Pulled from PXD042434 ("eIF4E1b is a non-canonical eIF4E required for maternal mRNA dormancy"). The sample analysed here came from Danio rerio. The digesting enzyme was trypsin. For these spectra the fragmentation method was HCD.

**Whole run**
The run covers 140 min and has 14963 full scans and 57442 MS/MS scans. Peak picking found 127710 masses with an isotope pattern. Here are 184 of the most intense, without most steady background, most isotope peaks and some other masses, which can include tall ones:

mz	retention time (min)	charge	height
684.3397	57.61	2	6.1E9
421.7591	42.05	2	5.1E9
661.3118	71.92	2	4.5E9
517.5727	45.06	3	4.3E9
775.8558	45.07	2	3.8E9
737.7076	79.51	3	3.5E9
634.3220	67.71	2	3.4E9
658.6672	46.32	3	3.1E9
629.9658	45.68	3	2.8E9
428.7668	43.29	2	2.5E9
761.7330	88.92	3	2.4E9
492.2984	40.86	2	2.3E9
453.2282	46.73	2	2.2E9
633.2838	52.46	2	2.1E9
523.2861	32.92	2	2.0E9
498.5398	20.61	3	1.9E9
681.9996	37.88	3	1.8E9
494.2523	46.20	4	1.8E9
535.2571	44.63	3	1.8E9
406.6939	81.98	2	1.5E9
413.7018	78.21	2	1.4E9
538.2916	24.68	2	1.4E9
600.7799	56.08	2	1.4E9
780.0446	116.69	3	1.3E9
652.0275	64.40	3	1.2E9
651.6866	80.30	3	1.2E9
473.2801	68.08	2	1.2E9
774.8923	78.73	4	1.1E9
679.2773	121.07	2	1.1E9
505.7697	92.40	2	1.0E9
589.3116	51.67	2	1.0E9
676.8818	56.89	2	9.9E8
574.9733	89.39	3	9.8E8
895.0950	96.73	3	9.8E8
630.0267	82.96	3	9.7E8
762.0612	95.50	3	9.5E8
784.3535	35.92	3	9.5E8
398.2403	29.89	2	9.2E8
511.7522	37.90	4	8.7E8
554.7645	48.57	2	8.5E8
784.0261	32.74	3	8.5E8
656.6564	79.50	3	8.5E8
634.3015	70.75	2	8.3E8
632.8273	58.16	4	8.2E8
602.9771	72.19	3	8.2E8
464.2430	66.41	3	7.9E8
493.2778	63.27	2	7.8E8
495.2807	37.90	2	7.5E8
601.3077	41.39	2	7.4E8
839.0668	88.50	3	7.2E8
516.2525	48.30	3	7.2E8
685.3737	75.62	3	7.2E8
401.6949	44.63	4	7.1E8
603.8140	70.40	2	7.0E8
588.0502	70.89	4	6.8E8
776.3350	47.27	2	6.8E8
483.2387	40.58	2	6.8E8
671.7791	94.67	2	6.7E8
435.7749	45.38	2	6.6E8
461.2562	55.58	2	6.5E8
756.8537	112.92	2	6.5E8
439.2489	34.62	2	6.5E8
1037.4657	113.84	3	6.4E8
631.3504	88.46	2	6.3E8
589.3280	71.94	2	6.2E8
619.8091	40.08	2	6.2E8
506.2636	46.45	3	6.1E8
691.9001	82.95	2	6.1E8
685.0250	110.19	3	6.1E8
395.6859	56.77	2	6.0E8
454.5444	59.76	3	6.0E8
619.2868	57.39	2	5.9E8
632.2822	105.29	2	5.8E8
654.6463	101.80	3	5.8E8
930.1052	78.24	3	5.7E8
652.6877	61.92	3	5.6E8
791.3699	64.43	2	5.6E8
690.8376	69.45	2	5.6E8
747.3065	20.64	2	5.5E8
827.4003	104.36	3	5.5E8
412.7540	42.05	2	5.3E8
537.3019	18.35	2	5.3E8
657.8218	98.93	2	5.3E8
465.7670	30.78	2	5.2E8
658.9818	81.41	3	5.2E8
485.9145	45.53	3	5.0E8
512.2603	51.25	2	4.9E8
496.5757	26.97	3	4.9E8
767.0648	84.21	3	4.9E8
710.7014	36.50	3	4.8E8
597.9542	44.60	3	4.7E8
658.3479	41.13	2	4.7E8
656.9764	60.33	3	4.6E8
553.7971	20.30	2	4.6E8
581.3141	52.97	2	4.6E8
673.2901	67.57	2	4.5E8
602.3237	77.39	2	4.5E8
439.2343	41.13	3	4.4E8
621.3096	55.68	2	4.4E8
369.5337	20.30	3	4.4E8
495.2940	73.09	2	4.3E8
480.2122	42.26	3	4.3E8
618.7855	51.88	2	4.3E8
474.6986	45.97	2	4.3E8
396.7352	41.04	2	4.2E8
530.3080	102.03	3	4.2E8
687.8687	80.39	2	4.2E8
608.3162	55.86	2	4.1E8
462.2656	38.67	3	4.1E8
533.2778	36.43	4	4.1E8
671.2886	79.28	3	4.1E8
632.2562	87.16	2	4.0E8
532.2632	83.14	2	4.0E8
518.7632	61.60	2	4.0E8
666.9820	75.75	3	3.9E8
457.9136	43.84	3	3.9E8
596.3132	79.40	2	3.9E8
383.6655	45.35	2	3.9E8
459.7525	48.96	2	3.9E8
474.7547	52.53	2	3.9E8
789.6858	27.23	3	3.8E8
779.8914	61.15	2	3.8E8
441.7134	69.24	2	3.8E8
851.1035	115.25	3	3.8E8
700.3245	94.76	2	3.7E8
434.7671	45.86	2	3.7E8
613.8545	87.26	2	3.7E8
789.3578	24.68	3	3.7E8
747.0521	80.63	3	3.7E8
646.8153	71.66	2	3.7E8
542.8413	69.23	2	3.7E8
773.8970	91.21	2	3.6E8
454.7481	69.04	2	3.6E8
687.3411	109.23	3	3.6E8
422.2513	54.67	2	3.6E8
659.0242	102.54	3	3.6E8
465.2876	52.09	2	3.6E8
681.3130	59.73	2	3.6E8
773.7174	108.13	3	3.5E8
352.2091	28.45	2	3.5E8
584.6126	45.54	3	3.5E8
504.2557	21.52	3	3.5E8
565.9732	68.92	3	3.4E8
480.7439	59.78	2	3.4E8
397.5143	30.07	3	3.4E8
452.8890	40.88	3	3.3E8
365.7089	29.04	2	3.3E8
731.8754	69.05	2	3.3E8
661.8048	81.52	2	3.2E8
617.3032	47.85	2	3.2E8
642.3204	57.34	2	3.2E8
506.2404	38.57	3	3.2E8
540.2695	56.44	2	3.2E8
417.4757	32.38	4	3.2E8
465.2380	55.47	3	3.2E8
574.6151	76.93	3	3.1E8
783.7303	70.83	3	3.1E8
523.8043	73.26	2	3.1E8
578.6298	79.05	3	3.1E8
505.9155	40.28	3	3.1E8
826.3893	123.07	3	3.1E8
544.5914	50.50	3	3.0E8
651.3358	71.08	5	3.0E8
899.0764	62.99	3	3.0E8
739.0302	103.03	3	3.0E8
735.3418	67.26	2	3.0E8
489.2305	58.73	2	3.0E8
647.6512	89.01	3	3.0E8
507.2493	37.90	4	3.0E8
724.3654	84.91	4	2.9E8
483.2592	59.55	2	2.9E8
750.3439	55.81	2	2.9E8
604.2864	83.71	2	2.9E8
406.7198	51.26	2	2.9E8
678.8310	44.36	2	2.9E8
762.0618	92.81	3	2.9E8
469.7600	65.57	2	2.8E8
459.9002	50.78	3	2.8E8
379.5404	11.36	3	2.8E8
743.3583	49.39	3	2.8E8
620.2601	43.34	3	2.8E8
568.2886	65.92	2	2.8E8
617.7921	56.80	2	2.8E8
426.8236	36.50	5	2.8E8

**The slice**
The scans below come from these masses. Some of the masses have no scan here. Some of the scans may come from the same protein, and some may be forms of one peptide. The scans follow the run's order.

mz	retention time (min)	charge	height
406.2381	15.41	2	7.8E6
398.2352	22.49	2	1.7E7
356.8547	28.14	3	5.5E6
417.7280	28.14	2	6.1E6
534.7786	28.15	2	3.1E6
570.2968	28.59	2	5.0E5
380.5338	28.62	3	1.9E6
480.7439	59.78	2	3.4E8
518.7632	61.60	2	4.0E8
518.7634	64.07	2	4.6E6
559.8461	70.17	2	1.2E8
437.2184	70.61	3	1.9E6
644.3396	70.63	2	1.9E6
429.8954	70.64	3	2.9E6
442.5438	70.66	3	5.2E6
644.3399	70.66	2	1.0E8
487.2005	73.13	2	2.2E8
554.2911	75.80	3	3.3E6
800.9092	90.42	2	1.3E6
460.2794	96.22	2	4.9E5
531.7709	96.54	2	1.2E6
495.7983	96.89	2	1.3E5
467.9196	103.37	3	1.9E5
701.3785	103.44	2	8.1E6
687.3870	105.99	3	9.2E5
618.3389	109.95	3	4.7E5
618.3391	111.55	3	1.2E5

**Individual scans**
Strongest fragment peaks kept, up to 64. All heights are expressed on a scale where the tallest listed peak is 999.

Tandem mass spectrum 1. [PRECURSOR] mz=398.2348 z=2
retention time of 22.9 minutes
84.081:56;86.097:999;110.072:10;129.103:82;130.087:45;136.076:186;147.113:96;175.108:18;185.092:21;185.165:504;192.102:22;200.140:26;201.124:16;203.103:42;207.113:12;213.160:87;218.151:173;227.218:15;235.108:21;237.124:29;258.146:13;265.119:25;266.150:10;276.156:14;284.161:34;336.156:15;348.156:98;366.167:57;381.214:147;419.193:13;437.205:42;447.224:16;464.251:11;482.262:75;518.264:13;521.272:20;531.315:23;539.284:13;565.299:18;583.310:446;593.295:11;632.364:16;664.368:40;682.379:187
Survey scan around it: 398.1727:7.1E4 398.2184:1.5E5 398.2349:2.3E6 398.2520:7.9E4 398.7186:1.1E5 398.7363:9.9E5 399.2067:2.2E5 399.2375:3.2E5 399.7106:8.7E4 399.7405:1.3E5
Call: IVTTYAK
Match confidence: confident, 99%
Protein: Vitellogenin 1 (vtg1, Q1LWN2)
Annotated peaks: {"84.081": "imm(K-17)", "86.097": "imm(L/I)", "129.103": "y1-18", "130.087": "y1-17", "136.076": "imm(Y)", "147.113": "y1", "175.108": "int. TT-28", "185.092": "int. TT-18", "185.165": "a2", "200.140": "y2-18", "201.124": "y2-17", "203.103": "int. TT", "207.113": "int. YA-28", "213.160": "b2", "218.151": "y2", "235.108": "int. YA", "237.124": "int. TY-28", "265.119": "int. TY", "336.156": "int. TYA", "348.156": "int. TTY-18", "366.167": "int. TTY", "381.214": "y3", "437.205": "int. TTYA", "464.251": "y4-18", "482.262": "y4", "565.299": "y5-18", "583.310": "y5", "664.368": "y6-18", "682.379": "y6"}

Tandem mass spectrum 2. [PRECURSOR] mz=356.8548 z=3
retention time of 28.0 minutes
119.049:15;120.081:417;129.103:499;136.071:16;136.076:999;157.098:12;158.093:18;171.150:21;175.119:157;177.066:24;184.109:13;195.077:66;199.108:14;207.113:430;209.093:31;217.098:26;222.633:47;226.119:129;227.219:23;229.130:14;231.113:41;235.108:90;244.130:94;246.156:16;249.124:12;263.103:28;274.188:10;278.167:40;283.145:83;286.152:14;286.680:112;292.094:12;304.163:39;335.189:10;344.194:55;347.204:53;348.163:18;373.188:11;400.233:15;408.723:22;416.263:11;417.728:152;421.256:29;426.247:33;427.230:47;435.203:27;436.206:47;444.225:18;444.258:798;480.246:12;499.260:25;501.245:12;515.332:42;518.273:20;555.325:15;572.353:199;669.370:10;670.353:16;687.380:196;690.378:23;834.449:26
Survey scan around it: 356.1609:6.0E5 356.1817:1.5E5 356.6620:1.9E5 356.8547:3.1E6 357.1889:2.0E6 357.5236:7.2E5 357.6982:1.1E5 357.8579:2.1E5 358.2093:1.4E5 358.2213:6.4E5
Call: AYFDKPTAR
Match confidence: confident, 99%
Protein: Vitellogenin 1 (vtg1, Q1LWN2)
Annotated peaks: {"120.081": "imm(F)", "136.076": "imm(Y)", "158.093": "y1-17", "175.119": "y1", "199.108": "int. PT", "207.113": "a2", "217.098": "b2-18", "222.633": "y4^2+", "229.130": "y2-17", "235.108": "b2", "244.130": "int. DK", "246.156": "y2", "263.103": "int. FD", "278.167": "y5-17^2+", "286.680": "y5^2+", "335.189": "y6-18^2+", "344.194": "y6^2+", "347.204": "y3", "408.723": "y7-18^2+", "417.728": "y7^2+", "426.247": "y4-18", "427.230": "y4-17", "444.258": "y4", "499.260": "y8^2+", "555.325": "y5-17", "572.353": "y5", "669.370": "y6-18", "670.353": "y6-17", "687.380": "y6", "834.449": "y7"}

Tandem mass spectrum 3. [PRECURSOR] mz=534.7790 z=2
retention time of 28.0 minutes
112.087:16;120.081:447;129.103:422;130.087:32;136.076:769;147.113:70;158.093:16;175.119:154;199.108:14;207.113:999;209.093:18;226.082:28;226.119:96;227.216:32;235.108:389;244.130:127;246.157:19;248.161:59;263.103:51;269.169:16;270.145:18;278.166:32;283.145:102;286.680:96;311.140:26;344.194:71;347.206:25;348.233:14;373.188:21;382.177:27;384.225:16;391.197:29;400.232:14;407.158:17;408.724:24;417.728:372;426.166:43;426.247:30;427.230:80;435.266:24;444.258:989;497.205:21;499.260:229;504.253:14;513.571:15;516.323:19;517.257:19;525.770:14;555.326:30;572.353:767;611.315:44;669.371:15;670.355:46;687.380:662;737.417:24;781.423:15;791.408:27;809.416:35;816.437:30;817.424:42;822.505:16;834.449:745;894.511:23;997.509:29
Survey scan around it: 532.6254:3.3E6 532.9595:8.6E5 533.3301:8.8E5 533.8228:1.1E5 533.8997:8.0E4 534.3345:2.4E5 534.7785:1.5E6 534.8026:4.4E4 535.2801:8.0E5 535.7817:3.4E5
Same neutral mass as scan 2, at another charge and at about the same time. Shared peaks include that scan's y4, y5, y5^2+, y6, y6^2+, y7, y7^2+ and y8^2+.
Call: AYFDKPTAR
Match confidence: confident, 99%
Protein: Vitellogenin 1 (vtg1, Q1LWN2)
Annotated peaks: {"112.087": "imm(R-17)", "120.081": "imm(F)", "136.076": "imm(Y)", "158.093": "y1-17", "175.119": "y1", "199.108": "int. PT", "207.113": "a2", "235.108": "b2", "244.130": "int. DK", "246.157": "y2", "263.103": "int. FD", "270.145": "int. PTA", "278.166": "y5-17^2+", "283.145": "int. YF-28", "286.680": "y5^2+", "311.140": "int. YF", "344.194": "y6^2+", "347.206": "y3", "382.177": "b3", "391.197": "int. FDK", "408.724": "y7-18^2+", "417.728": "y7^2+", "426.166": "int. YFD", "426.247": "y4-18", "427.230": "y4-17", "444.258": "y4", "497.205": "b4", "499.260": "y8^2+", "525.770": "p-18^2+", "555.326": "y5-17", "572.353": "y5", "669.371": "y6-18", "670.355": "y6-17", "687.380": "y6", "816.437": "y7-18", "817.424": "y7-17", "834.449": "y7", "997.509": "y8"}

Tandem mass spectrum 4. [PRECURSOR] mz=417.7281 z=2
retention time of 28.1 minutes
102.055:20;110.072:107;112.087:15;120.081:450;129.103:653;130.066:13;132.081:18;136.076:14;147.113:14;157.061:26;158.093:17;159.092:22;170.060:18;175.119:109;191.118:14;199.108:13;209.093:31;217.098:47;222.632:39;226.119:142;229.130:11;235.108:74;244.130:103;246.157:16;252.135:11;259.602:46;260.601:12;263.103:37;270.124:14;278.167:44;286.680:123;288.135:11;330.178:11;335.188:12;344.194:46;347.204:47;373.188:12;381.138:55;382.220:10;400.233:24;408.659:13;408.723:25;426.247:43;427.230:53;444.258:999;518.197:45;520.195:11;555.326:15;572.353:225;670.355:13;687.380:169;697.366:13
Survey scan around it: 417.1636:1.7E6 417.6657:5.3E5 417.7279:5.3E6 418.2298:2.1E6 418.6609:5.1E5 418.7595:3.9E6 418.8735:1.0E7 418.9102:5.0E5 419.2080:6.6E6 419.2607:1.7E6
Against scan 2, this peptide measures about 234.10 Da lighter. The two peak together, so the shorter may have broken off the longer in the ion source. The peaks in common include scan 2's y2, y3, y4, y4^2+, y5, y5^2+, y6 and y6^2+.
Call: FDKPTAR
Match confidence: confident, 99%
Protein: Vitellogenin 1 (vtg1, Q1LWN2)
Annotated peaks: {"112.087": "imm(R-17)", "120.081": "imm(F)", "158.093": "y1-17", "175.119": "y1", "199.108": "int. PT", "222.632": "y4^2+", "229.130": "y2-17", "235.108": "a2", "244.130": "int. DK", "246.157": "y2", "263.103": "b2", "278.167": "y5-17^2+", "286.680": "y5^2+", "330.178": "y3-17", "335.188": "y6-18^2+", "344.194": "y6^2+", "347.204": "y3", "373.188": "b3-18", "408.723": "p-18^2+", "426.247": "y4-18", "427.230": "y4-17", "444.258": "y4", "555.326": "y5-17", "572.353": "y5", "670.355": "y6-17", "687.380": "y6"}

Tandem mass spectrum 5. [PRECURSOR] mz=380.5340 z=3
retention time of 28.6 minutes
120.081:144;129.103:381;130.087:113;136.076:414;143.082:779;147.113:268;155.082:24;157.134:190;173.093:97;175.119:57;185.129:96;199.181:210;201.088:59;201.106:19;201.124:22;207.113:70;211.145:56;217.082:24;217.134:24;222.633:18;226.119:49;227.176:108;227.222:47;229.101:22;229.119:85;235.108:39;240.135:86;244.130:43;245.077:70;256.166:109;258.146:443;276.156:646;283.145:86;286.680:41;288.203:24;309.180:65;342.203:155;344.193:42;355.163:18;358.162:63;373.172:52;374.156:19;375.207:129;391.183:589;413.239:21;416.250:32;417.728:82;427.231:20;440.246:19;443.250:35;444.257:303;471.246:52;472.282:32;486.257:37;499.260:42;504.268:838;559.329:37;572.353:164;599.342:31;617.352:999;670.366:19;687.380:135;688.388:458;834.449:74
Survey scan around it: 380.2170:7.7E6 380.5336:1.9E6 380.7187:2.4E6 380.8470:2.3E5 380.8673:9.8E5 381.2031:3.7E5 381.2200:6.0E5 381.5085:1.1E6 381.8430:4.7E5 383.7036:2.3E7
Against scan 3, this peptide measures about 71.04 Da heavier. The peaks in common include that scan's y4, y5, y5^2+, y6, y6^2+, y7, y7^2+ and y8^2+.
Call: AAYFDKPTAR
Match confidence: confident, 99%
Protein: Vitellogenin 1 (vtg1, Q1LWN2)
Annotated peaks: {"120.081": "imm(F)", "136.076": "imm(Y)", "143.082": "b2", "175.119": "y1", "222.633": "y4^2+", "286.680": "y5^2+", "344.193": "y6^2+", "417.728": "y7^2+", "427.231": "y4-17", "444.257": "y4", "499.260": "y8^2+", "572.353": "y5", "687.380": "y6", "834.449": "y7"}

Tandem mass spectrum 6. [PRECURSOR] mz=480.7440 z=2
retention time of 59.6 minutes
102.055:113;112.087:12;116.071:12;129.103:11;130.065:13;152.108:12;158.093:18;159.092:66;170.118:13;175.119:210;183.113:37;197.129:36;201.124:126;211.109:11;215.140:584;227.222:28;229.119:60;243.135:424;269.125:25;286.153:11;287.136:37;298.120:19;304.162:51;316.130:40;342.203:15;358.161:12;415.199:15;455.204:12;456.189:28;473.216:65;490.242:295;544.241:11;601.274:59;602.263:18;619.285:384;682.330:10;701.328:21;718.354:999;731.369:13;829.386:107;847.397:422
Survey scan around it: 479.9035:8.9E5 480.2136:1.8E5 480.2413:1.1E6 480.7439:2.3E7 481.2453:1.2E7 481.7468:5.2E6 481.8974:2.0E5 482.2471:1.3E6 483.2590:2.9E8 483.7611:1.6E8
Call: LEVEWER
Match confidence: confident, 99%
Protein: Vitellogenin 1 (vtg1, Q1LWN2)
Annotated peaks: {"102.055": "imm(E)", "112.087": "imm(R-17)", "158.093": "y1-17", "159.092": "imm(W)", "175.119": "y1", "201.124": "int. EV-28", "211.109": "int. EV-18", "215.140": "a2", "229.119": "int. EV", "243.135": "b2", "286.153": "y2-18", "287.136": "y2-17", "298.120": "int. EW-18", "304.162": "y2", "316.130": "int. EW", "342.203": "b3", "358.161": "int. EVE", "415.199": "y6-18^2+", "473.216": "y3-17", "490.242": "y3", "544.241": "int. EVEW", "601.274": "y4-18", "602.263": "y4-17", "619.285": "y4", "701.328": "y5-17", "718.354": "y5", "829.386": "y6-18", "847.397": "y6"}

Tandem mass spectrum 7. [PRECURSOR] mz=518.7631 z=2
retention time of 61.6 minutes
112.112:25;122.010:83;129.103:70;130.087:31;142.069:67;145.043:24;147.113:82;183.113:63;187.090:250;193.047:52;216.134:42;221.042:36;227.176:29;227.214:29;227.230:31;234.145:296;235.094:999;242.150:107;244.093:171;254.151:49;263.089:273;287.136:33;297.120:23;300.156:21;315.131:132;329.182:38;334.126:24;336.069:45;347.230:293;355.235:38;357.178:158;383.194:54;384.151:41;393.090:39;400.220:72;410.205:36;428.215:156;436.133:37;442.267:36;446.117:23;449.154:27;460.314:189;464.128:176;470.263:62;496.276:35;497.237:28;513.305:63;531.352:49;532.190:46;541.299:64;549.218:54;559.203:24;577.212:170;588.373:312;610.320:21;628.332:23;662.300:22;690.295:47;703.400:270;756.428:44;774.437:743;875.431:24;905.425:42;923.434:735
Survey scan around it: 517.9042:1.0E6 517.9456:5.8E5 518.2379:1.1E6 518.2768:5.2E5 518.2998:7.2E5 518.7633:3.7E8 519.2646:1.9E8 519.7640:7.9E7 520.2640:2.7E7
Call: IC[+45.9877]ADGALLSK
Match confidence: fairly confident, 90%
Protein: Vitellogenin 1 (vtg1, Q1LWN2)
Annotated peaks: {"129.103": "y1-18", "130.087": "y1-17", "147.113": "y1", "193.047": "int. C[+45.9877]A-28", "216.134": "y2-18", "221.042": "int. C[+45.9877]A", "227.176": "int. LL", "234.145": "y2", "235.094": "a2", "242.150": "int. GAL", "244.093": "int. ADG", "263.089": "b2", "315.131": "int. ADGA", "334.126": "b3", "336.069": "int. C[+45.9877]AD", "347.230": "y3", "355.235": "int. GALL", "357.178": "int. DGAL", "393.090": "int. C[+45.9877]ADG", "449.154": "b4", "460.314": "y4", "531.352": "y5", "549.218": "a6", "559.203": "b6-18", "577.212": "b6", "588.373": "y6", "662.300": "a7", "690.295": "b7", "703.400": "y7", "756.428": "y8-18", "774.437": "y8", "905.425": "y9-18", "923.434": "y9"}

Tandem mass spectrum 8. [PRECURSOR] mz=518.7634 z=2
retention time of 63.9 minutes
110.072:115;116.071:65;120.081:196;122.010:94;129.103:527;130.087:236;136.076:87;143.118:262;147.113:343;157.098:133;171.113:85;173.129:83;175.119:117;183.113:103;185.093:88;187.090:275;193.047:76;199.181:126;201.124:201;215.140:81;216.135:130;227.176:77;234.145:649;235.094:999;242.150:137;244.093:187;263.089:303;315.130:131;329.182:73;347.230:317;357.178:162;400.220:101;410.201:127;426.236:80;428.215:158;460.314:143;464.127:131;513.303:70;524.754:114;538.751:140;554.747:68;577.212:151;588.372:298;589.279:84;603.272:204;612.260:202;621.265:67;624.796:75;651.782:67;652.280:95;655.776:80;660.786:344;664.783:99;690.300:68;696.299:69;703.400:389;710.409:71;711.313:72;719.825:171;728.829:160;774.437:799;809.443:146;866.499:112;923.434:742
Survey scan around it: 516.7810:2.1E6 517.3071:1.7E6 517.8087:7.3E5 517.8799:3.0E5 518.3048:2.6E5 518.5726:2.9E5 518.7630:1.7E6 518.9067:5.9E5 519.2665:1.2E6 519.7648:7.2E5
The same precursor as scan 7, but 2 min later. The peaks in common include scan 7's y1, y2, y3, y4, y6, y7, y8 and y9.
Call: IC[+45.9877]ADGALLSK
Match confidence: fairly confident, 90%
Protein: Vitellogenin 1 (vtg1, Q1LWN2)
Annotated peaks: {"129.103": "y1-18", "130.087": "y1-17", "147.113": "y1", "173.129": "int. LS-28", "183.113": "int. LS-18", "199.181": "int. LL-28", "201.124": "int. LS", "216.135": "y2-18", "227.176": "int. LL", "234.145": "y2", "235.094": "a2", "242.150": "int. GAL", "244.093": "int. ADG", "263.089": "b2", "315.130": "int. ADGA", "347.230": "y3", "357.178": "int. DGAL", "460.314": "y4", "577.212": "b6", "588.372": "y6", "690.300": "b7", "703.400": "y7", "774.437": "y8", "923.434": "y9"}

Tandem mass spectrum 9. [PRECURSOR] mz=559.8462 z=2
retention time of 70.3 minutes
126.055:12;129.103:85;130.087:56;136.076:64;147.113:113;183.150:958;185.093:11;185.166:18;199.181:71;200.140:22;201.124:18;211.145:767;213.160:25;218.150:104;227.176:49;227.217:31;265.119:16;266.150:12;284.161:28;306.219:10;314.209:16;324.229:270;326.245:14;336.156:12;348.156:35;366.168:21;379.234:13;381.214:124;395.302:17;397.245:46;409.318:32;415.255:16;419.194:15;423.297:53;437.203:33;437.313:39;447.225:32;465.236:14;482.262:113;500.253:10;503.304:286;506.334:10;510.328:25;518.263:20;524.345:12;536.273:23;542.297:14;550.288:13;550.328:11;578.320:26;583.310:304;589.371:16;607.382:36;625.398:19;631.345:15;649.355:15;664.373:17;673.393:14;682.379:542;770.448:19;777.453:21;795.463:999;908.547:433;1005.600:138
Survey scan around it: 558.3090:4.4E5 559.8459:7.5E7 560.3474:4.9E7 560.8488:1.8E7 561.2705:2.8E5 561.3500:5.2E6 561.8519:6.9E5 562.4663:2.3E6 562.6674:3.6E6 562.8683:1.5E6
Relative to scan 1, the neutral mass is about 323.22 Da heavier. The peaks in common include that scan's y1, y2, y3, y4, y5 and y6.
Call: LPIIVTTYAK
Match confidence: confident, 99%
Protein: Vitellogenin 1 (vtg1, Q1LWN2)
Annotated peaks: {"129.103": "y1-18", "130.087": "y1-17", "136.076": "imm(Y)", "147.113": "y1", "183.150": "a2", "185.166": "int. IV-28", "199.181": "int. II-28", "200.140": "y2-18", "201.124": "y2-17", "211.145": "b2", "213.160": "int. IV", "218.150": "y2", "227.176": "int. II", "265.119": "int. TY", "306.219": "b3-18", "314.209": "int. IVT", "324.229": "b3", "326.245": "int. IIV", "336.156": "int. TYA", "348.156": "int. TTY-18", "366.168": "int. TTY", "381.214": "y3", "409.318": "a4", "415.255": "int. IVTT", "423.297": "int. PIIV", "437.203": "int. TTYA", "437.313": "b4", "465.236": "y4-17", "482.262": "y4", "503.304": "y9^2+", "524.345": "int. PIIVT", "583.310": "y5", "625.398": "int. PIIVTT", "664.373": "y6-18", "682.379": "y6", "777.453": "y7-18", "795.463": "y7", "908.547": "y8", "1005.600": "y9"}

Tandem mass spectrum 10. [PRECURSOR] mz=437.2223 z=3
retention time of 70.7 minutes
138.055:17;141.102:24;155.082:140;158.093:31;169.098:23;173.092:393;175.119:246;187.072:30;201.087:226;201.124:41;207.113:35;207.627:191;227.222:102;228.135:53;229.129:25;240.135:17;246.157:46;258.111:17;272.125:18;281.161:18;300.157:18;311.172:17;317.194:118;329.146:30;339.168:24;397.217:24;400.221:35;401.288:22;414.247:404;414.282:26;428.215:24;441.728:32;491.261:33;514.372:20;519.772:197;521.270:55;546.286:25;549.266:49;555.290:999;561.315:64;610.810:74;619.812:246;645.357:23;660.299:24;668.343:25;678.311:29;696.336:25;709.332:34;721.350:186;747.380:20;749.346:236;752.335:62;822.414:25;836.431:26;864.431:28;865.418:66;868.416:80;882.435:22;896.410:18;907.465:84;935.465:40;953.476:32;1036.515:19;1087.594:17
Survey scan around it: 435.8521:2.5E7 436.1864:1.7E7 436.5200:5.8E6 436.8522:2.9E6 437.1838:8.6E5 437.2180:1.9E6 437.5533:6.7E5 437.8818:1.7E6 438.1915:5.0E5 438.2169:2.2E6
Call: AEAGVLGEFPAAR, carrying a sodium ion in place of a proton (+21.982 Da) at an undetermined site
Match confidence: fairly confident, 90%
Protein: Vitellogenin 1 (vtg1, Q1LWN2)
Annotated peaks: {"141.102": "int. PA-28", "158.093": "y1-17", "169.098": "int. PA", "173.092": "a2", "175.119": "y1", "201.087": "b2", "207.627": "y4^2+", "228.135": "int. AGV", "229.129": "y2-17", "240.135": "int. PAA", "246.157": "y2", "258.111": "int. EAG", "272.125": "b3", "281.161": "y5^2+", "317.194": "y3", "329.146": "b4", "397.217": "y4-17", "400.221": "a5", "414.247": "y4", "428.215": "b5", "441.728": "y8^2+", "491.261": "y9^2+", "519.772": "y10^2+", "546.286": "y11-18^2+", "555.290": "y11^2+", "561.315": "y5", "610.810": "y12-18^2+", "619.812": "y12^2+", "721.350": "a8", "749.346": "b8", "752.335": "y7-17", "864.431": "y8-18", "865.418": "y8-17", "868.416": "a9", "896.410": "b9"}

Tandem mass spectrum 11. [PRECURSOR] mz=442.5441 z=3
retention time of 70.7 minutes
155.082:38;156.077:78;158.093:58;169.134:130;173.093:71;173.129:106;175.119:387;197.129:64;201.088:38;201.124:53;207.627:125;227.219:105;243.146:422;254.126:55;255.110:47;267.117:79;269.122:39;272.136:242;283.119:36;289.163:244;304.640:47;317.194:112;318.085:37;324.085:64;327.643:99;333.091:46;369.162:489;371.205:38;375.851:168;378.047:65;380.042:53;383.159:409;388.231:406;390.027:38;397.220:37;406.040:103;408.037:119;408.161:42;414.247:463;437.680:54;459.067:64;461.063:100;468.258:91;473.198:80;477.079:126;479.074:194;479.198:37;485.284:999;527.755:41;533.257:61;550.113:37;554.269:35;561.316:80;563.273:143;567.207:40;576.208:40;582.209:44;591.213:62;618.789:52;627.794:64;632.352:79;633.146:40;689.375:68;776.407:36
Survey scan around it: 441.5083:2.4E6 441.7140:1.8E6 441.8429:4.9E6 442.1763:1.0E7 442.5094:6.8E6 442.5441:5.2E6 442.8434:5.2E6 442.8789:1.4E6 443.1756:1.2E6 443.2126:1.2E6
Relative to scan 10, this peptide measures about 15.97 Da heavier. The peaks in common include scan 10's b2, y1, y3, y4, y4^2+ and y5. Moved by the same mass, divided by the ion's charge: that scan's y10^2+ to 527.755, y11^2+ to 563.273, y12^2+ to 627.794.
Call: AEAGVLGEFPAAR with a calcium ion in place of two protons (+37.947 Da) (unlocalised)
Match confidence: fairly confident, 90%
Protein: Vitellogenin 1 (vtg1, Q1LWN2)
Annotated peaks: {"158.093": "y1-17", "173.093": "a2", "175.119": "y1", "201.088": "b2", "207.627": "y4^2+", "317.194": "y3", "375.851": "y11^3+", "397.220": "y4-17", "414.247": "y4", "527.755": "y10^2+", "554.269": "y11-18^2+", "561.316": "y5", "563.273": "y11^2+", "618.789": "y12-18^2+", "627.794": "y12^2+"}

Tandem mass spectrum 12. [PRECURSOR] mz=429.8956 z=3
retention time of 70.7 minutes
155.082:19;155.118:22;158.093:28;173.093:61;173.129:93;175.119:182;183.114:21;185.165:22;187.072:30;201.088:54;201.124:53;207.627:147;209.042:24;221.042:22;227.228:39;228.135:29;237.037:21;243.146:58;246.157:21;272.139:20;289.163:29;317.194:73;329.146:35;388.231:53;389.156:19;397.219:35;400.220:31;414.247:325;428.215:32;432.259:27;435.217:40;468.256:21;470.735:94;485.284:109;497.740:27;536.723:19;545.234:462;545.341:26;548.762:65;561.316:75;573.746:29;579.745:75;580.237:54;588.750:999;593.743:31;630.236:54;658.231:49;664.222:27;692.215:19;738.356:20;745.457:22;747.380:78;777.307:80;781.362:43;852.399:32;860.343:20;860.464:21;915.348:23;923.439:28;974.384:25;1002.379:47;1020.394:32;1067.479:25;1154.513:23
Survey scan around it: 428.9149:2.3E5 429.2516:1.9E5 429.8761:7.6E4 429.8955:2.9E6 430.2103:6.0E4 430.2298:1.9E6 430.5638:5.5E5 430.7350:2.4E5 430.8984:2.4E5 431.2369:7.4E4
Compared with scan 10, this peptide measures about 21.98 Da lighter. The peaks in common include scan 10's b4, b5, y1, y2, y3, y4, y4^2+ and y5.
Call: AEAGVLGEFPAAR
Match confidence: confident, 99%
Protein: Vitellogenin 1 (vtg1, Q1LWN2)
Annotated peaks: {"158.093": "y1-17", "173.093": "a2", "175.119": "y1", "201.088": "b2", "207.627": "y4^2+", "228.135": "int. AGV", "246.157": "y2", "317.194": "y3", "329.146": "b4", "397.219": "y4-17", "400.220": "a5", "414.247": "y4", "428.215": "b5", "561.316": "y5", "747.380": "y7", "860.464": "y8"}

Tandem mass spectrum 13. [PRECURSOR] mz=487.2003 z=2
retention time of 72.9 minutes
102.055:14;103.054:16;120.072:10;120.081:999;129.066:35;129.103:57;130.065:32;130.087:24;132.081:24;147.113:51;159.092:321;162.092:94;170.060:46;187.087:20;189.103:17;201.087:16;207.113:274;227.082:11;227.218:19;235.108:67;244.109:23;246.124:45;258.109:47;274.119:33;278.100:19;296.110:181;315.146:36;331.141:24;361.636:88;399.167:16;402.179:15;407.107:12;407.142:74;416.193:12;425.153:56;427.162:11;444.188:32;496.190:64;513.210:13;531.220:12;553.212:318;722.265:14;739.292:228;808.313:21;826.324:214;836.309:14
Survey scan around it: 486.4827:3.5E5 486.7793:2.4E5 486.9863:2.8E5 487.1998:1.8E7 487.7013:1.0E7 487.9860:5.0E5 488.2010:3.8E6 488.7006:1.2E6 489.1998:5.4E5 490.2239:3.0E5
Call: FSWGAEC[+45.9877]K
Match confidence: fairly confident, 90%
Protein: Vitellogenin 1 (vtg1, Q1LWN2)
Annotated peaks: {"102.055": "imm(E)", "120.081": "imm(F)", "129.066": "int. GA", "129.103": "y1-18", "130.087": "y1-17", "147.113": "y1", "159.092": "imm(W)", "201.087": "int. AE", "207.113": "a2", "235.108": "b2", "244.109": "int. WG", "246.124": "int. SW-28", "258.109": "int. GAE", "274.119": "int. SW", "278.100": "y2-18", "296.110": "y2", "315.146": "int. WGA", "331.141": "int. SWG", "361.636": "y6-17^2+", "402.179": "int. SWGA", "407.107": "int. GAEC[+45.9877]", "407.142": "y3-18", "425.153": "y3", "444.188": "int. WGAE", "496.190": "y4", "553.212": "y5", "722.265": "y6-17", "739.292": "y6", "808.313": "y7-18", "826.324": "y7"}

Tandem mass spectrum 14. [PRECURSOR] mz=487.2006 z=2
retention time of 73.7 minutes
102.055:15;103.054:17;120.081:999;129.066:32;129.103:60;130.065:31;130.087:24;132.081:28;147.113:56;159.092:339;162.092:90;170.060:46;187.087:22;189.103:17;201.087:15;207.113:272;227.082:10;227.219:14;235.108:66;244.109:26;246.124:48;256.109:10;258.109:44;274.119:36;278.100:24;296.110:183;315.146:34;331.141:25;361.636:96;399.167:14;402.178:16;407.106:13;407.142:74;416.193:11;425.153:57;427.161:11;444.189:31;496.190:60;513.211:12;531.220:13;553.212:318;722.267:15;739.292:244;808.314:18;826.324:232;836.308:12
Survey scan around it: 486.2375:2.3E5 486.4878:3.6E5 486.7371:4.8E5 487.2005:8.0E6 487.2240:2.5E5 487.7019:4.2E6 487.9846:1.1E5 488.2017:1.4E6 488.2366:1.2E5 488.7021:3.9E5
The same precursor as scan 13. Shared peaks include that scan's b2, y1, y2, y3, y4, y5, y6 and y7.
Call: FSWGAEC[+45.9877]K
Match confidence: fairly confident, 90%
Protein: Vitellogenin 1 (vtg1, Q1LWN2)
Annotated peaks: {"102.055": "imm(E)", "120.081": "imm(F)", "129.066": "int. GA", "129.103": "y1-18", "130.087": "y1-17", "147.113": "y1", "159.092": "imm(W)", "201.087": "int. AE", "207.113": "a2", "235.108": "b2", "244.109": "int. WG", "246.124": "int. SW-28", "256.109": "int. SW-18", "258.109": "int. GAE", "274.119": "int. SW", "278.100": "y2-18", "296.110": "y2", "315.146": "int. WGA", "331.141": "int. SWG", "361.636": "y6-17^2+", "402.178": "int. SWGA", "407.106": "int. GAEC[+45.9877]", "407.142": "y3-18", "425.153": "y3", "444.189": "int. WGAE", "496.190": "y4", "553.212": "y5", "722.267": "y6-17", "739.292": "y6", "808.314": "y7-18", "826.324": "y7"}

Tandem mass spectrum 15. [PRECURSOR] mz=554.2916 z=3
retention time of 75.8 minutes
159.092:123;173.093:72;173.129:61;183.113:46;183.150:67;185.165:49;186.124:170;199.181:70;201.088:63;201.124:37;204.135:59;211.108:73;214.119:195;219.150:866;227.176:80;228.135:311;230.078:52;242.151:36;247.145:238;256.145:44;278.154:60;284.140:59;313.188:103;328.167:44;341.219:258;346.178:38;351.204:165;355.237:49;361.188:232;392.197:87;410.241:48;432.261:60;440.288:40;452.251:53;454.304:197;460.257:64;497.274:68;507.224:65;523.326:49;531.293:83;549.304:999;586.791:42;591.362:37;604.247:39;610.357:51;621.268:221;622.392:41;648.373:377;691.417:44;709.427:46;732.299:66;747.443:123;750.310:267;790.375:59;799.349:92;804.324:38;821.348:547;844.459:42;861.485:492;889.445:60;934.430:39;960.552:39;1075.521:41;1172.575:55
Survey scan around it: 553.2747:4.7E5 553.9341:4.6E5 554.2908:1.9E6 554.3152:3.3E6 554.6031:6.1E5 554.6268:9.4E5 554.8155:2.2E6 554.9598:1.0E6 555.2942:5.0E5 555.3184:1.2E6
Call: VQLIVSSIAENDNMK
Match confidence: confident, 99%
Protein: Vitellogenin 1 (vtg1, Q1LWN2)
Annotated peaks: {"211.108": "b2-17", "228.135": "b2", "278.154": "y2", "341.219": "b3", "355.237": "int. QLI", "392.197": "y3", "454.304": "b4", "507.224": "y4", "604.247": "y5-17", "621.268": "y5", "622.392": "b6-18", "709.427": "b7-18", "732.299": "y6-18", "750.310": "y6", "804.324": "y7-17", "821.348": "y7", "934.430": "y8"}
Probably mixed in: FVNVVPTFGK (2+, m/z 554.32): y2 204.135, b2 247.145, y3 351.204, b3 361.188, y4 452.251, b4 460.257, y5 549.304, y6 648.373, y7 747.443, y8 861.485, y9 960.552

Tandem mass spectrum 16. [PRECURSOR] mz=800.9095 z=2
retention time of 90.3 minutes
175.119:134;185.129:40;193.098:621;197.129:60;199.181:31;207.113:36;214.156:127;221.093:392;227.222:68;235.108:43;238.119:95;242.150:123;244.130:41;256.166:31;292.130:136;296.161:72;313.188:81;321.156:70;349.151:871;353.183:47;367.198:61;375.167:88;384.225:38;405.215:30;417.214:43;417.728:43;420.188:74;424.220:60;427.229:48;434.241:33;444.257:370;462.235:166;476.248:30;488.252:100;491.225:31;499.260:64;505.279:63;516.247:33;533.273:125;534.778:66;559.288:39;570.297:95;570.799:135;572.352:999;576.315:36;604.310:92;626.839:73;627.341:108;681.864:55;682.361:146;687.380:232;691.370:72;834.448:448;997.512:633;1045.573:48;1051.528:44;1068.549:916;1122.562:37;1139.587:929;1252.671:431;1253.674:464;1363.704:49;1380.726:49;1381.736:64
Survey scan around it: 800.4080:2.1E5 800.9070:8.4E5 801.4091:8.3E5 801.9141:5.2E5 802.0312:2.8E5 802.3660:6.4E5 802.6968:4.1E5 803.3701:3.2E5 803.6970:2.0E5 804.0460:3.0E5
Relative to scan 5, this peptide measures about 461.22 Da heavier. Recurring here: that scan's y1, y4, y5, y6, y7, y7^2+ and y8^2+. Shifted by that mass: scan 5's b2 to 604.310 (b6 here).
Call: GYQLAAYFDKPTAR
Match confidence: confident, 99%
Protein: Vitellogenin 1 (vtg1, Q1LWN2)
Annotated peaks: {"175.119": "y1", "185.129": "int. LA", "193.098": "a2", "207.113": "int. AY-28", "214.156": "int. QL-28", "221.093": "b2", "235.108": "int. AY", "242.150": "int. QL", "244.130": "int. DK", "256.166": "int. LAA", "292.130": "int. YQ", "313.188": "int. QLA", "321.156": "a3", "349.151": "b3", "384.225": "int. QLAA", "405.215": "int. YQL", "417.728": "y7^2+", "427.229": "y4-17", "434.241": "a4", "444.257": "y4", "462.235": "b4", "476.248": "int. YQLA", "488.252": "int. FDKP", "499.260": "y8^2+", "505.279": "a5", "516.247": "b5-17", "533.273": "b5", "534.778": "y9^2+", "570.297": "y10^2+", "572.352": "y5", "576.315": "a6", "604.310": "b6", "626.839": "y11^2+", "627.341": "y11^2+ isotope", "681.864": "y12-18^2+", "682.361": "y12-17^2+", "687.380": "y6", "834.448": "y7", "997.512": "y8", "1051.528": "y9-17", "1068.549": "y9", "1122.562": "y10-17", "1139.587": "y10", "1252.671": "y11", "1253.674": "y11 isotope", "1363.704": "y12-17", "1380.726": "y12", "1381.736": "y12 isotope"}

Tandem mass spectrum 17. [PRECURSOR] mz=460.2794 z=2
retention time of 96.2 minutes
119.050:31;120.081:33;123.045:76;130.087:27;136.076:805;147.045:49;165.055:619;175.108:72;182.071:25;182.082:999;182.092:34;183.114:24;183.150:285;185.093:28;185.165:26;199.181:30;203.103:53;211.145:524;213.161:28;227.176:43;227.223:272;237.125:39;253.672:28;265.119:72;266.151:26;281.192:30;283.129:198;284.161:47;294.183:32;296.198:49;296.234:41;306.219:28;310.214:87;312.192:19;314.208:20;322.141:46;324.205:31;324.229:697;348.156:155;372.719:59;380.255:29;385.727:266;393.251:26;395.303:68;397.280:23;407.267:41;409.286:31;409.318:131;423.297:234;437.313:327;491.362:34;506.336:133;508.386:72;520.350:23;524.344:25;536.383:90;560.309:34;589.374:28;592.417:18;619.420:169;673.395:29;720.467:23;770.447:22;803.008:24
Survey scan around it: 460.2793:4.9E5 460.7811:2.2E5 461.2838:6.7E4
Relative to scan 9, this peptide measures about 199.13 Da lighter. Shared peaks include that scan's b2, b3 and b4. Moved by the same mass: scan 9's y3 to 182.082 (y1 here), y4 to 283.129 (y2 here).
Call: LPIIVTTY
Match confidence: confident, 99%
Protein: Vitellogenin 1 (vtg1, Q1LWN2)
Annotated peaks: {"136.076": "imm(Y)", "175.108": "int. TT-28", "182.082": "y1", "183.150": "a2", "185.093": "int. TT-18", "185.165": "int. IV-28", "199.181": "int. II-28", "203.103": "int. TT", "211.145": "b2", "213.161": "int. IV", "227.176": "int. II", "265.119": "y2-18", "283.129": "y2", "296.198": "int. IVT-18", "296.234": "a3", "306.219": "b3-18", "314.208": "int. IVT", "324.229": "b3", "409.318": "a4", "423.297": "int. PIIV", "437.313": "b4", "508.386": "a5", "524.344": "int. PIIVT", "536.383": "b5", "619.420": "b6-18", "720.467": "b7-18"}

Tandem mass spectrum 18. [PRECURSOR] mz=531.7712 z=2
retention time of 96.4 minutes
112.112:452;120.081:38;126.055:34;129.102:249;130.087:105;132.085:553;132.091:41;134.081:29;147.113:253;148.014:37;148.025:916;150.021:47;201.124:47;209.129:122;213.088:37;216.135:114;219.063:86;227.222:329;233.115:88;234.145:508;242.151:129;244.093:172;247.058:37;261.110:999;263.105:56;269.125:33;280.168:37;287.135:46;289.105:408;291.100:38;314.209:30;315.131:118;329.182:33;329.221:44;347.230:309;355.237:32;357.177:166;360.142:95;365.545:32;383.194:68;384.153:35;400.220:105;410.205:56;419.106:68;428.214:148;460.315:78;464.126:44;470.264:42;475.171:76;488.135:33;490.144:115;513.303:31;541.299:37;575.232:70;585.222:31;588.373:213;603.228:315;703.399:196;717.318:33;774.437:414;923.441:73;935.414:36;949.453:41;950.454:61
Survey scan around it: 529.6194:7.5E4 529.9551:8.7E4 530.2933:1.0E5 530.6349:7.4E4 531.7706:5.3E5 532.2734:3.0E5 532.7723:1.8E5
Call: [+26.0157]-IC[+45.9877]ADGALLSK
Match confidence: tentative, 40%
Protein: Vitellogenin 1 (vtg1, Q1LWN2), if the peptide is right
Annotated peaks: {"112.112": "a1", "129.102": "y1-18", "130.087": "y1-17", "147.113": "y1", "201.124": "int. LS", "216.135": "y2-18", "234.145": "y2", "242.151": "int. GAL", "244.093": "int. ADG", "261.110": "a2", "289.105": "b2", "314.209": "int. LLS", "315.131": "int. ADGA", "329.221": "y3-18", "347.230": "y3", "355.237": "int. GALL", "357.177": "int. DGAL", "360.142": "b3", "460.315": "y4", "475.171": "b4", "575.232": "a6", "585.222": "b6-18", "588.373": "y6", "603.228": "b6", "703.399": "y7", "774.437": "y8", "923.441": "y9"}

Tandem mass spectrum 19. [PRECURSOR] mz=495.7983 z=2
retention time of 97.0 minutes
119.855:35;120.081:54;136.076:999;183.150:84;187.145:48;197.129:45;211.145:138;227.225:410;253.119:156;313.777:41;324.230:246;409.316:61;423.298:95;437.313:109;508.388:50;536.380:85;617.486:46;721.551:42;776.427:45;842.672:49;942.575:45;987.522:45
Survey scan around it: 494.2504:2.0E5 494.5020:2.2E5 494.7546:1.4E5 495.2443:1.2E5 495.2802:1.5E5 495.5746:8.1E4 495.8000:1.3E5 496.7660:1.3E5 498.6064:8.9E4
Compared with scan 17, this peptide measures about 71.04 Da heavier. Recurring here: scan 17's b2, b3, b4 and b5. Moved by the same mass: scan 17's y1 to 253.119 (y2 here).
Call: LPIIVTTYA
Match confidence: confident, 99%
Protein: Vitellogenin 1 (vtg1, Q1LWN2)
Annotated peaks: {"136.076": "imm(Y)", "183.150": "a2", "211.145": "b2", "253.119": "y2", "324.230": "b3", "409.316": "a4", "423.298": "int. PIIV", "437.313": "b4", "508.388": "a5", "536.380": "b5"}

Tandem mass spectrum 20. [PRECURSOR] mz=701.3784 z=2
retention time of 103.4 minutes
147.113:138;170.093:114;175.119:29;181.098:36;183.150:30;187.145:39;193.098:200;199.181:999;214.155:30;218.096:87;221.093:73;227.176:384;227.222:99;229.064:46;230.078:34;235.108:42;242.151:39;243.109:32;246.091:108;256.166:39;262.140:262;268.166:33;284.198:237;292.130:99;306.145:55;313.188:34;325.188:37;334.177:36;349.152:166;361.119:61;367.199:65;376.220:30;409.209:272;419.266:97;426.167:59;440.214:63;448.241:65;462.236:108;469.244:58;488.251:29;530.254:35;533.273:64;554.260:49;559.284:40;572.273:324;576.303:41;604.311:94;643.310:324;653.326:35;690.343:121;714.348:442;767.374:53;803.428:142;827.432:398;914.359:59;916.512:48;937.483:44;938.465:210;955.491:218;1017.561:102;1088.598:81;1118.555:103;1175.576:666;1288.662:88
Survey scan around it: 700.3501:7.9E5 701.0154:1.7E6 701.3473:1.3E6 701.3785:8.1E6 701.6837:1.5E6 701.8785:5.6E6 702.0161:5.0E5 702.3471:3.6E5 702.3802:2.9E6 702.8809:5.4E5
Call: LLGYQLAAYFDK
Match confidence: confident, 99%
Protein: Vitellogenin 1 (vtg1, Q1LWN2)
Annotated peaks: {"147.113": "y1", "193.098": "int. GY-28", "199.181": "a2", "214.155": "int. QL-28", "221.093": "int. GY", "227.176": "b2", "235.108": "int. AY", "242.151": "int. QL", "256.166": "int. LAA", "262.140": "y2", "284.198": "b3", "292.130": "int. YQ", "306.145": "int. AAY", "313.188": "int. QLA", "334.177": "int. LGY", "349.152": "int. GYQ", "409.209": "y3", "426.167": "int. YFD", "462.236": "int. LGYQ", "469.244": "y8-18^2+", "554.260": "y4-18", "572.273": "y4", "643.310": "y5", "714.348": "y6", "827.432": "y7", "937.483": "y8-18", "938.465": "y8-17", "955.491": "y8", "1118.555": "y9", "1175.576": "y10", "1288.662": "y11"}

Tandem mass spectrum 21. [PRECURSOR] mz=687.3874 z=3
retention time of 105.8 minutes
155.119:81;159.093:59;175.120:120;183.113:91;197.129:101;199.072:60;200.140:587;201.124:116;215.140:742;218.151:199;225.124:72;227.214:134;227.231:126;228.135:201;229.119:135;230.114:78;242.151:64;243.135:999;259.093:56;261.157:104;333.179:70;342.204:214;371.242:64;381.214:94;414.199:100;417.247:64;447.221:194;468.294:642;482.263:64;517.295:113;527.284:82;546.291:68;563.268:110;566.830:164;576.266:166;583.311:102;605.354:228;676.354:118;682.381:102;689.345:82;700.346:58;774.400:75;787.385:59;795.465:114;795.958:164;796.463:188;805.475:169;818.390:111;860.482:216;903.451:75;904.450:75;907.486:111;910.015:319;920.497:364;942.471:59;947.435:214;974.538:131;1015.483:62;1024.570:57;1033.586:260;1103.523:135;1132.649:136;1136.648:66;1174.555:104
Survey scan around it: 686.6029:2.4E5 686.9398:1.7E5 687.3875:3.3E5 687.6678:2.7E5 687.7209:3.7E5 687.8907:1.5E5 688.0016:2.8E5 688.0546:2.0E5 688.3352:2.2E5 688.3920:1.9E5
Relative to scan 9, the neutral mass is about 941.46 Da heavier. The peaks in common include scan 9's y2, y3, y4, y5, y6 and y7.
Call: LEVEWERLPIIVTTYAK
Match confidence: confident, 99%
Protein: Vitellogenin 1 (vtg1, Q1LWN2)
Annotated peaks: {"159.093": "imm(W)", "200.140": "y2-18", "201.124": "y2-17", "215.140": "a2", "218.151": "y2", "225.124": "b2-18", "243.135": "b2", "333.179": "y6-17^2+", "342.204": "b3", "381.214": "y3", "482.263": "y4", "583.311": "y5", "682.381": "y6", "795.465": "y7", "942.471": "b7"}

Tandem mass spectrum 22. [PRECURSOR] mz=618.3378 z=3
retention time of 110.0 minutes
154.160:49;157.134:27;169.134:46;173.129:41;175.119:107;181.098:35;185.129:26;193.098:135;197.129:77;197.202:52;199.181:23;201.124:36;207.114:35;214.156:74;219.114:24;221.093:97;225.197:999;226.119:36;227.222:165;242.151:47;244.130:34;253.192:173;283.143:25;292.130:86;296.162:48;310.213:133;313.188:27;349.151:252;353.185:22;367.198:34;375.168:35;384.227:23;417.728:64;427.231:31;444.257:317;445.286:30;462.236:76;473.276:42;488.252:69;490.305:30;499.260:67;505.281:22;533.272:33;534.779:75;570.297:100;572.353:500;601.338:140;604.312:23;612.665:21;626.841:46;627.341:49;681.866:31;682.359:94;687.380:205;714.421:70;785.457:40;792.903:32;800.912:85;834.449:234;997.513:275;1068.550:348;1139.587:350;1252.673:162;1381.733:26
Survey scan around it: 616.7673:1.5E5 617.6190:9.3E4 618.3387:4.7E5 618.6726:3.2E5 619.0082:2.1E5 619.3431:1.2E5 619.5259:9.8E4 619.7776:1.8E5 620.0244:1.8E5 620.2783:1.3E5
Compared with scan 16, this peptide measures about 252.19 Da heavier. Shared peaks include scan 16's y8, y8^2+, y9, y9^2+, y10, y10^2+, y11 and y11^2+. Shifted by that mass: scan 16's b2 to 473.276 (b4 here), b3 to 601.338 (b5 here), b4 to 714.421 (b6 here), b5 to 785.457 (b7 here).
Call: (+26)-LLGYQLAAYFDKPTAR
Match confidence: fairly confident, 85%
Protein: Vitellogenin 1 (vtg1, Q1LWN2)
Annotated peaks: {"157.134": "int. LA-28", "175.119": "y1", "185.129": "int. LA", "193.098": "int. GY-28", "214.156": "int. QL-28", "221.093": "int. GY", "225.197": "a2", "242.151": "int. QL", "244.130": "int. DK", "253.192": "b2", "292.130": "int. YQ", "310.213": "b3", "313.188": "int. QLA", "349.151": "int. GYQ", "384.227": "int. QLAA", "417.728": "y7^2+", "427.231": "y4-17", "444.257": "y4", "445.286": "a4", "462.236": "int. LGYQ", "473.276": "b4", "488.252": "int. FDKP", "499.260": "y8^2+", "534.779": "y9^2+", "570.297": "y10^2+", "572.353": "y5", "601.338": "b5", "612.665": "p-17^3+", "626.841": "y11^2+", "627.341": "y11^2+ isotope", "681.866": "y12-18^2+", "682.359": "y12-17^2+", "687.380": "y6", "714.421": "b6", "785.457": "b7", "800.912": "y14^2+", "834.449": "y7", "997.513": "y8", "1068.550": "y9", "1139.587": "y10", "1252.673": "y11"}

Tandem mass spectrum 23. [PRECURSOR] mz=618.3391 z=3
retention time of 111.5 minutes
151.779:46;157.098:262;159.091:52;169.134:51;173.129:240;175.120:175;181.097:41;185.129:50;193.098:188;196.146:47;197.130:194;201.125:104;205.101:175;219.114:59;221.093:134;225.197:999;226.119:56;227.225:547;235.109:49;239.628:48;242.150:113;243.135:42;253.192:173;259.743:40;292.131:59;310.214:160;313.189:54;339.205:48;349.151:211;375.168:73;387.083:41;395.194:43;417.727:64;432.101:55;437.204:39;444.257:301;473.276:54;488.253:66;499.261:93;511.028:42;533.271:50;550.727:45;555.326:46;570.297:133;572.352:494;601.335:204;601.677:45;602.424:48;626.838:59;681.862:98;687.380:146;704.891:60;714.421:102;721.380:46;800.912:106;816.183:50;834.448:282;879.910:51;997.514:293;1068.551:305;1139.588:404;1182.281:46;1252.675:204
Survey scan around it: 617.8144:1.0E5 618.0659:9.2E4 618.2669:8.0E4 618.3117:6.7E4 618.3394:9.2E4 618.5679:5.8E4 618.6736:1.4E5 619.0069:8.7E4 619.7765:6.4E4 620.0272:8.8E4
The same precursor as scan 22, but 2 min later. Recurring here: that scan's y8, y8^2+, y9, y10, y10^2+, y11, y11^2+ and y14^2+.
Call: (+26)-LLGYQLAAYFDKPTAR
Match confidence: leaning, 80%
Protein: Vitellogenin 1 (vtg1, Q1LWN2), if the peptide is right
Annotated peaks: {"175.120": "y1", "185.129": "int. LA", "193.098": "int. GY-28", "221.093": "int. GY", "225.197": "a2", "235.109": "int. AY", "242.150": "int. QL", "253.192": "b2", "292.131": "int. YQ", "310.214": "b3", "313.189": "int. QLA", "349.151": "int. GYQ", "417.727": "y7^2+", "444.257": "y4", "473.276": "b4", "488.253": "int. FDKP", "499.261": "y8^2+", "555.326": "y5-17", "570.297": "y10^2+", "572.352": "y5", "601.335": "b5", "626.838": "y11^2+", "681.862": "y12-18^2+", "687.380": "y6", "714.421": "b6", "800.912": "y14^2+", "834.448": "y7", "997.514": "y8", "1068.551": "y9", "1139.588": "y10", "1252.675": "y11"}

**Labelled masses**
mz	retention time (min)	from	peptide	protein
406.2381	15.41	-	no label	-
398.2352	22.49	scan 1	IVTTYAK	vtg1
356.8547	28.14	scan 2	AYFDKPTAR	vtg1
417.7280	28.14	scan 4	FDKPTAR	vtg1
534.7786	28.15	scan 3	AYFDKPTAR	vtg1
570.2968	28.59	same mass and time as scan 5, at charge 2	AAYFDKPTAR	vtg1
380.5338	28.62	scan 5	AAYFDKPTAR	vtg1
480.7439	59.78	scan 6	LEVEWER	vtg1
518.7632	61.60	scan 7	IC[+45.9877]ADGALLSK	vtg1
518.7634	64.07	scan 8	IC[+45.9877]ADGALLSK	vtg1
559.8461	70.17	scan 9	LPIIVTTYAK	vtg1
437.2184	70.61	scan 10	AEAGVLGEFPAAR + a sodium ion in place of a proton (+21.982 Da) (site open)	vtg1
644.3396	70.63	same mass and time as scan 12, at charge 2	AEAGVLGEFPAAR	vtg1
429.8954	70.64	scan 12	AEAGVLGEFPAAR	vtg1
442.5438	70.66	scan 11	AEAGVLGEFPAAR, carrying a calcium ion in place of two protons (+37.947 Da) at an undetermined site	vtg1
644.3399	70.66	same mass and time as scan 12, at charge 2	AEAGVLGEFPAAR	vtg1
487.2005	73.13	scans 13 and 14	FSWGAEC[+45.9877]K	vtg1
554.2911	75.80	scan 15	VQLIVSSIAENDNMK	vtg1
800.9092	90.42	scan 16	GYQLAAYFDKPTAR	vtg1
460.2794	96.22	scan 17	LPIIVTTY	vtg1
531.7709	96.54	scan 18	[+26.0157]-IC[+45.9877]ADGALLSK (only a guess)	vtg1, if the peptide is right
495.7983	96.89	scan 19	LPIIVTTYA	vtg1
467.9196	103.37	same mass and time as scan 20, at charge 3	LLGYQLAAYFDK	vtg1
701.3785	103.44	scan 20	LLGYQLAAYFDK	vtg1
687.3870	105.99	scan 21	LEVEWERLPIIVTTYAK	vtg1
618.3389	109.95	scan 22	(+26)-LLGYQLAAYFDKPTAR	vtg1
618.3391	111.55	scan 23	(+26)-LLGYQLAAYFDKPTAR (uncertain)	vtg1, if the peptide is right

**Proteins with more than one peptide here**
- Scans 1, 2, 3, 4, 5, 6, 7, 8, 9, 10, 11, 12, 13, 14, 15, 16, 17, 19, 20, 21 and 22: 16 peptides of Vitellogenin 1 (vtg1, Q1LWN2). These scans cover residues 1183-1223, 1230-1237 and 1245-1274 of its 1362 residues. Scans 18 and 23 may belong here too.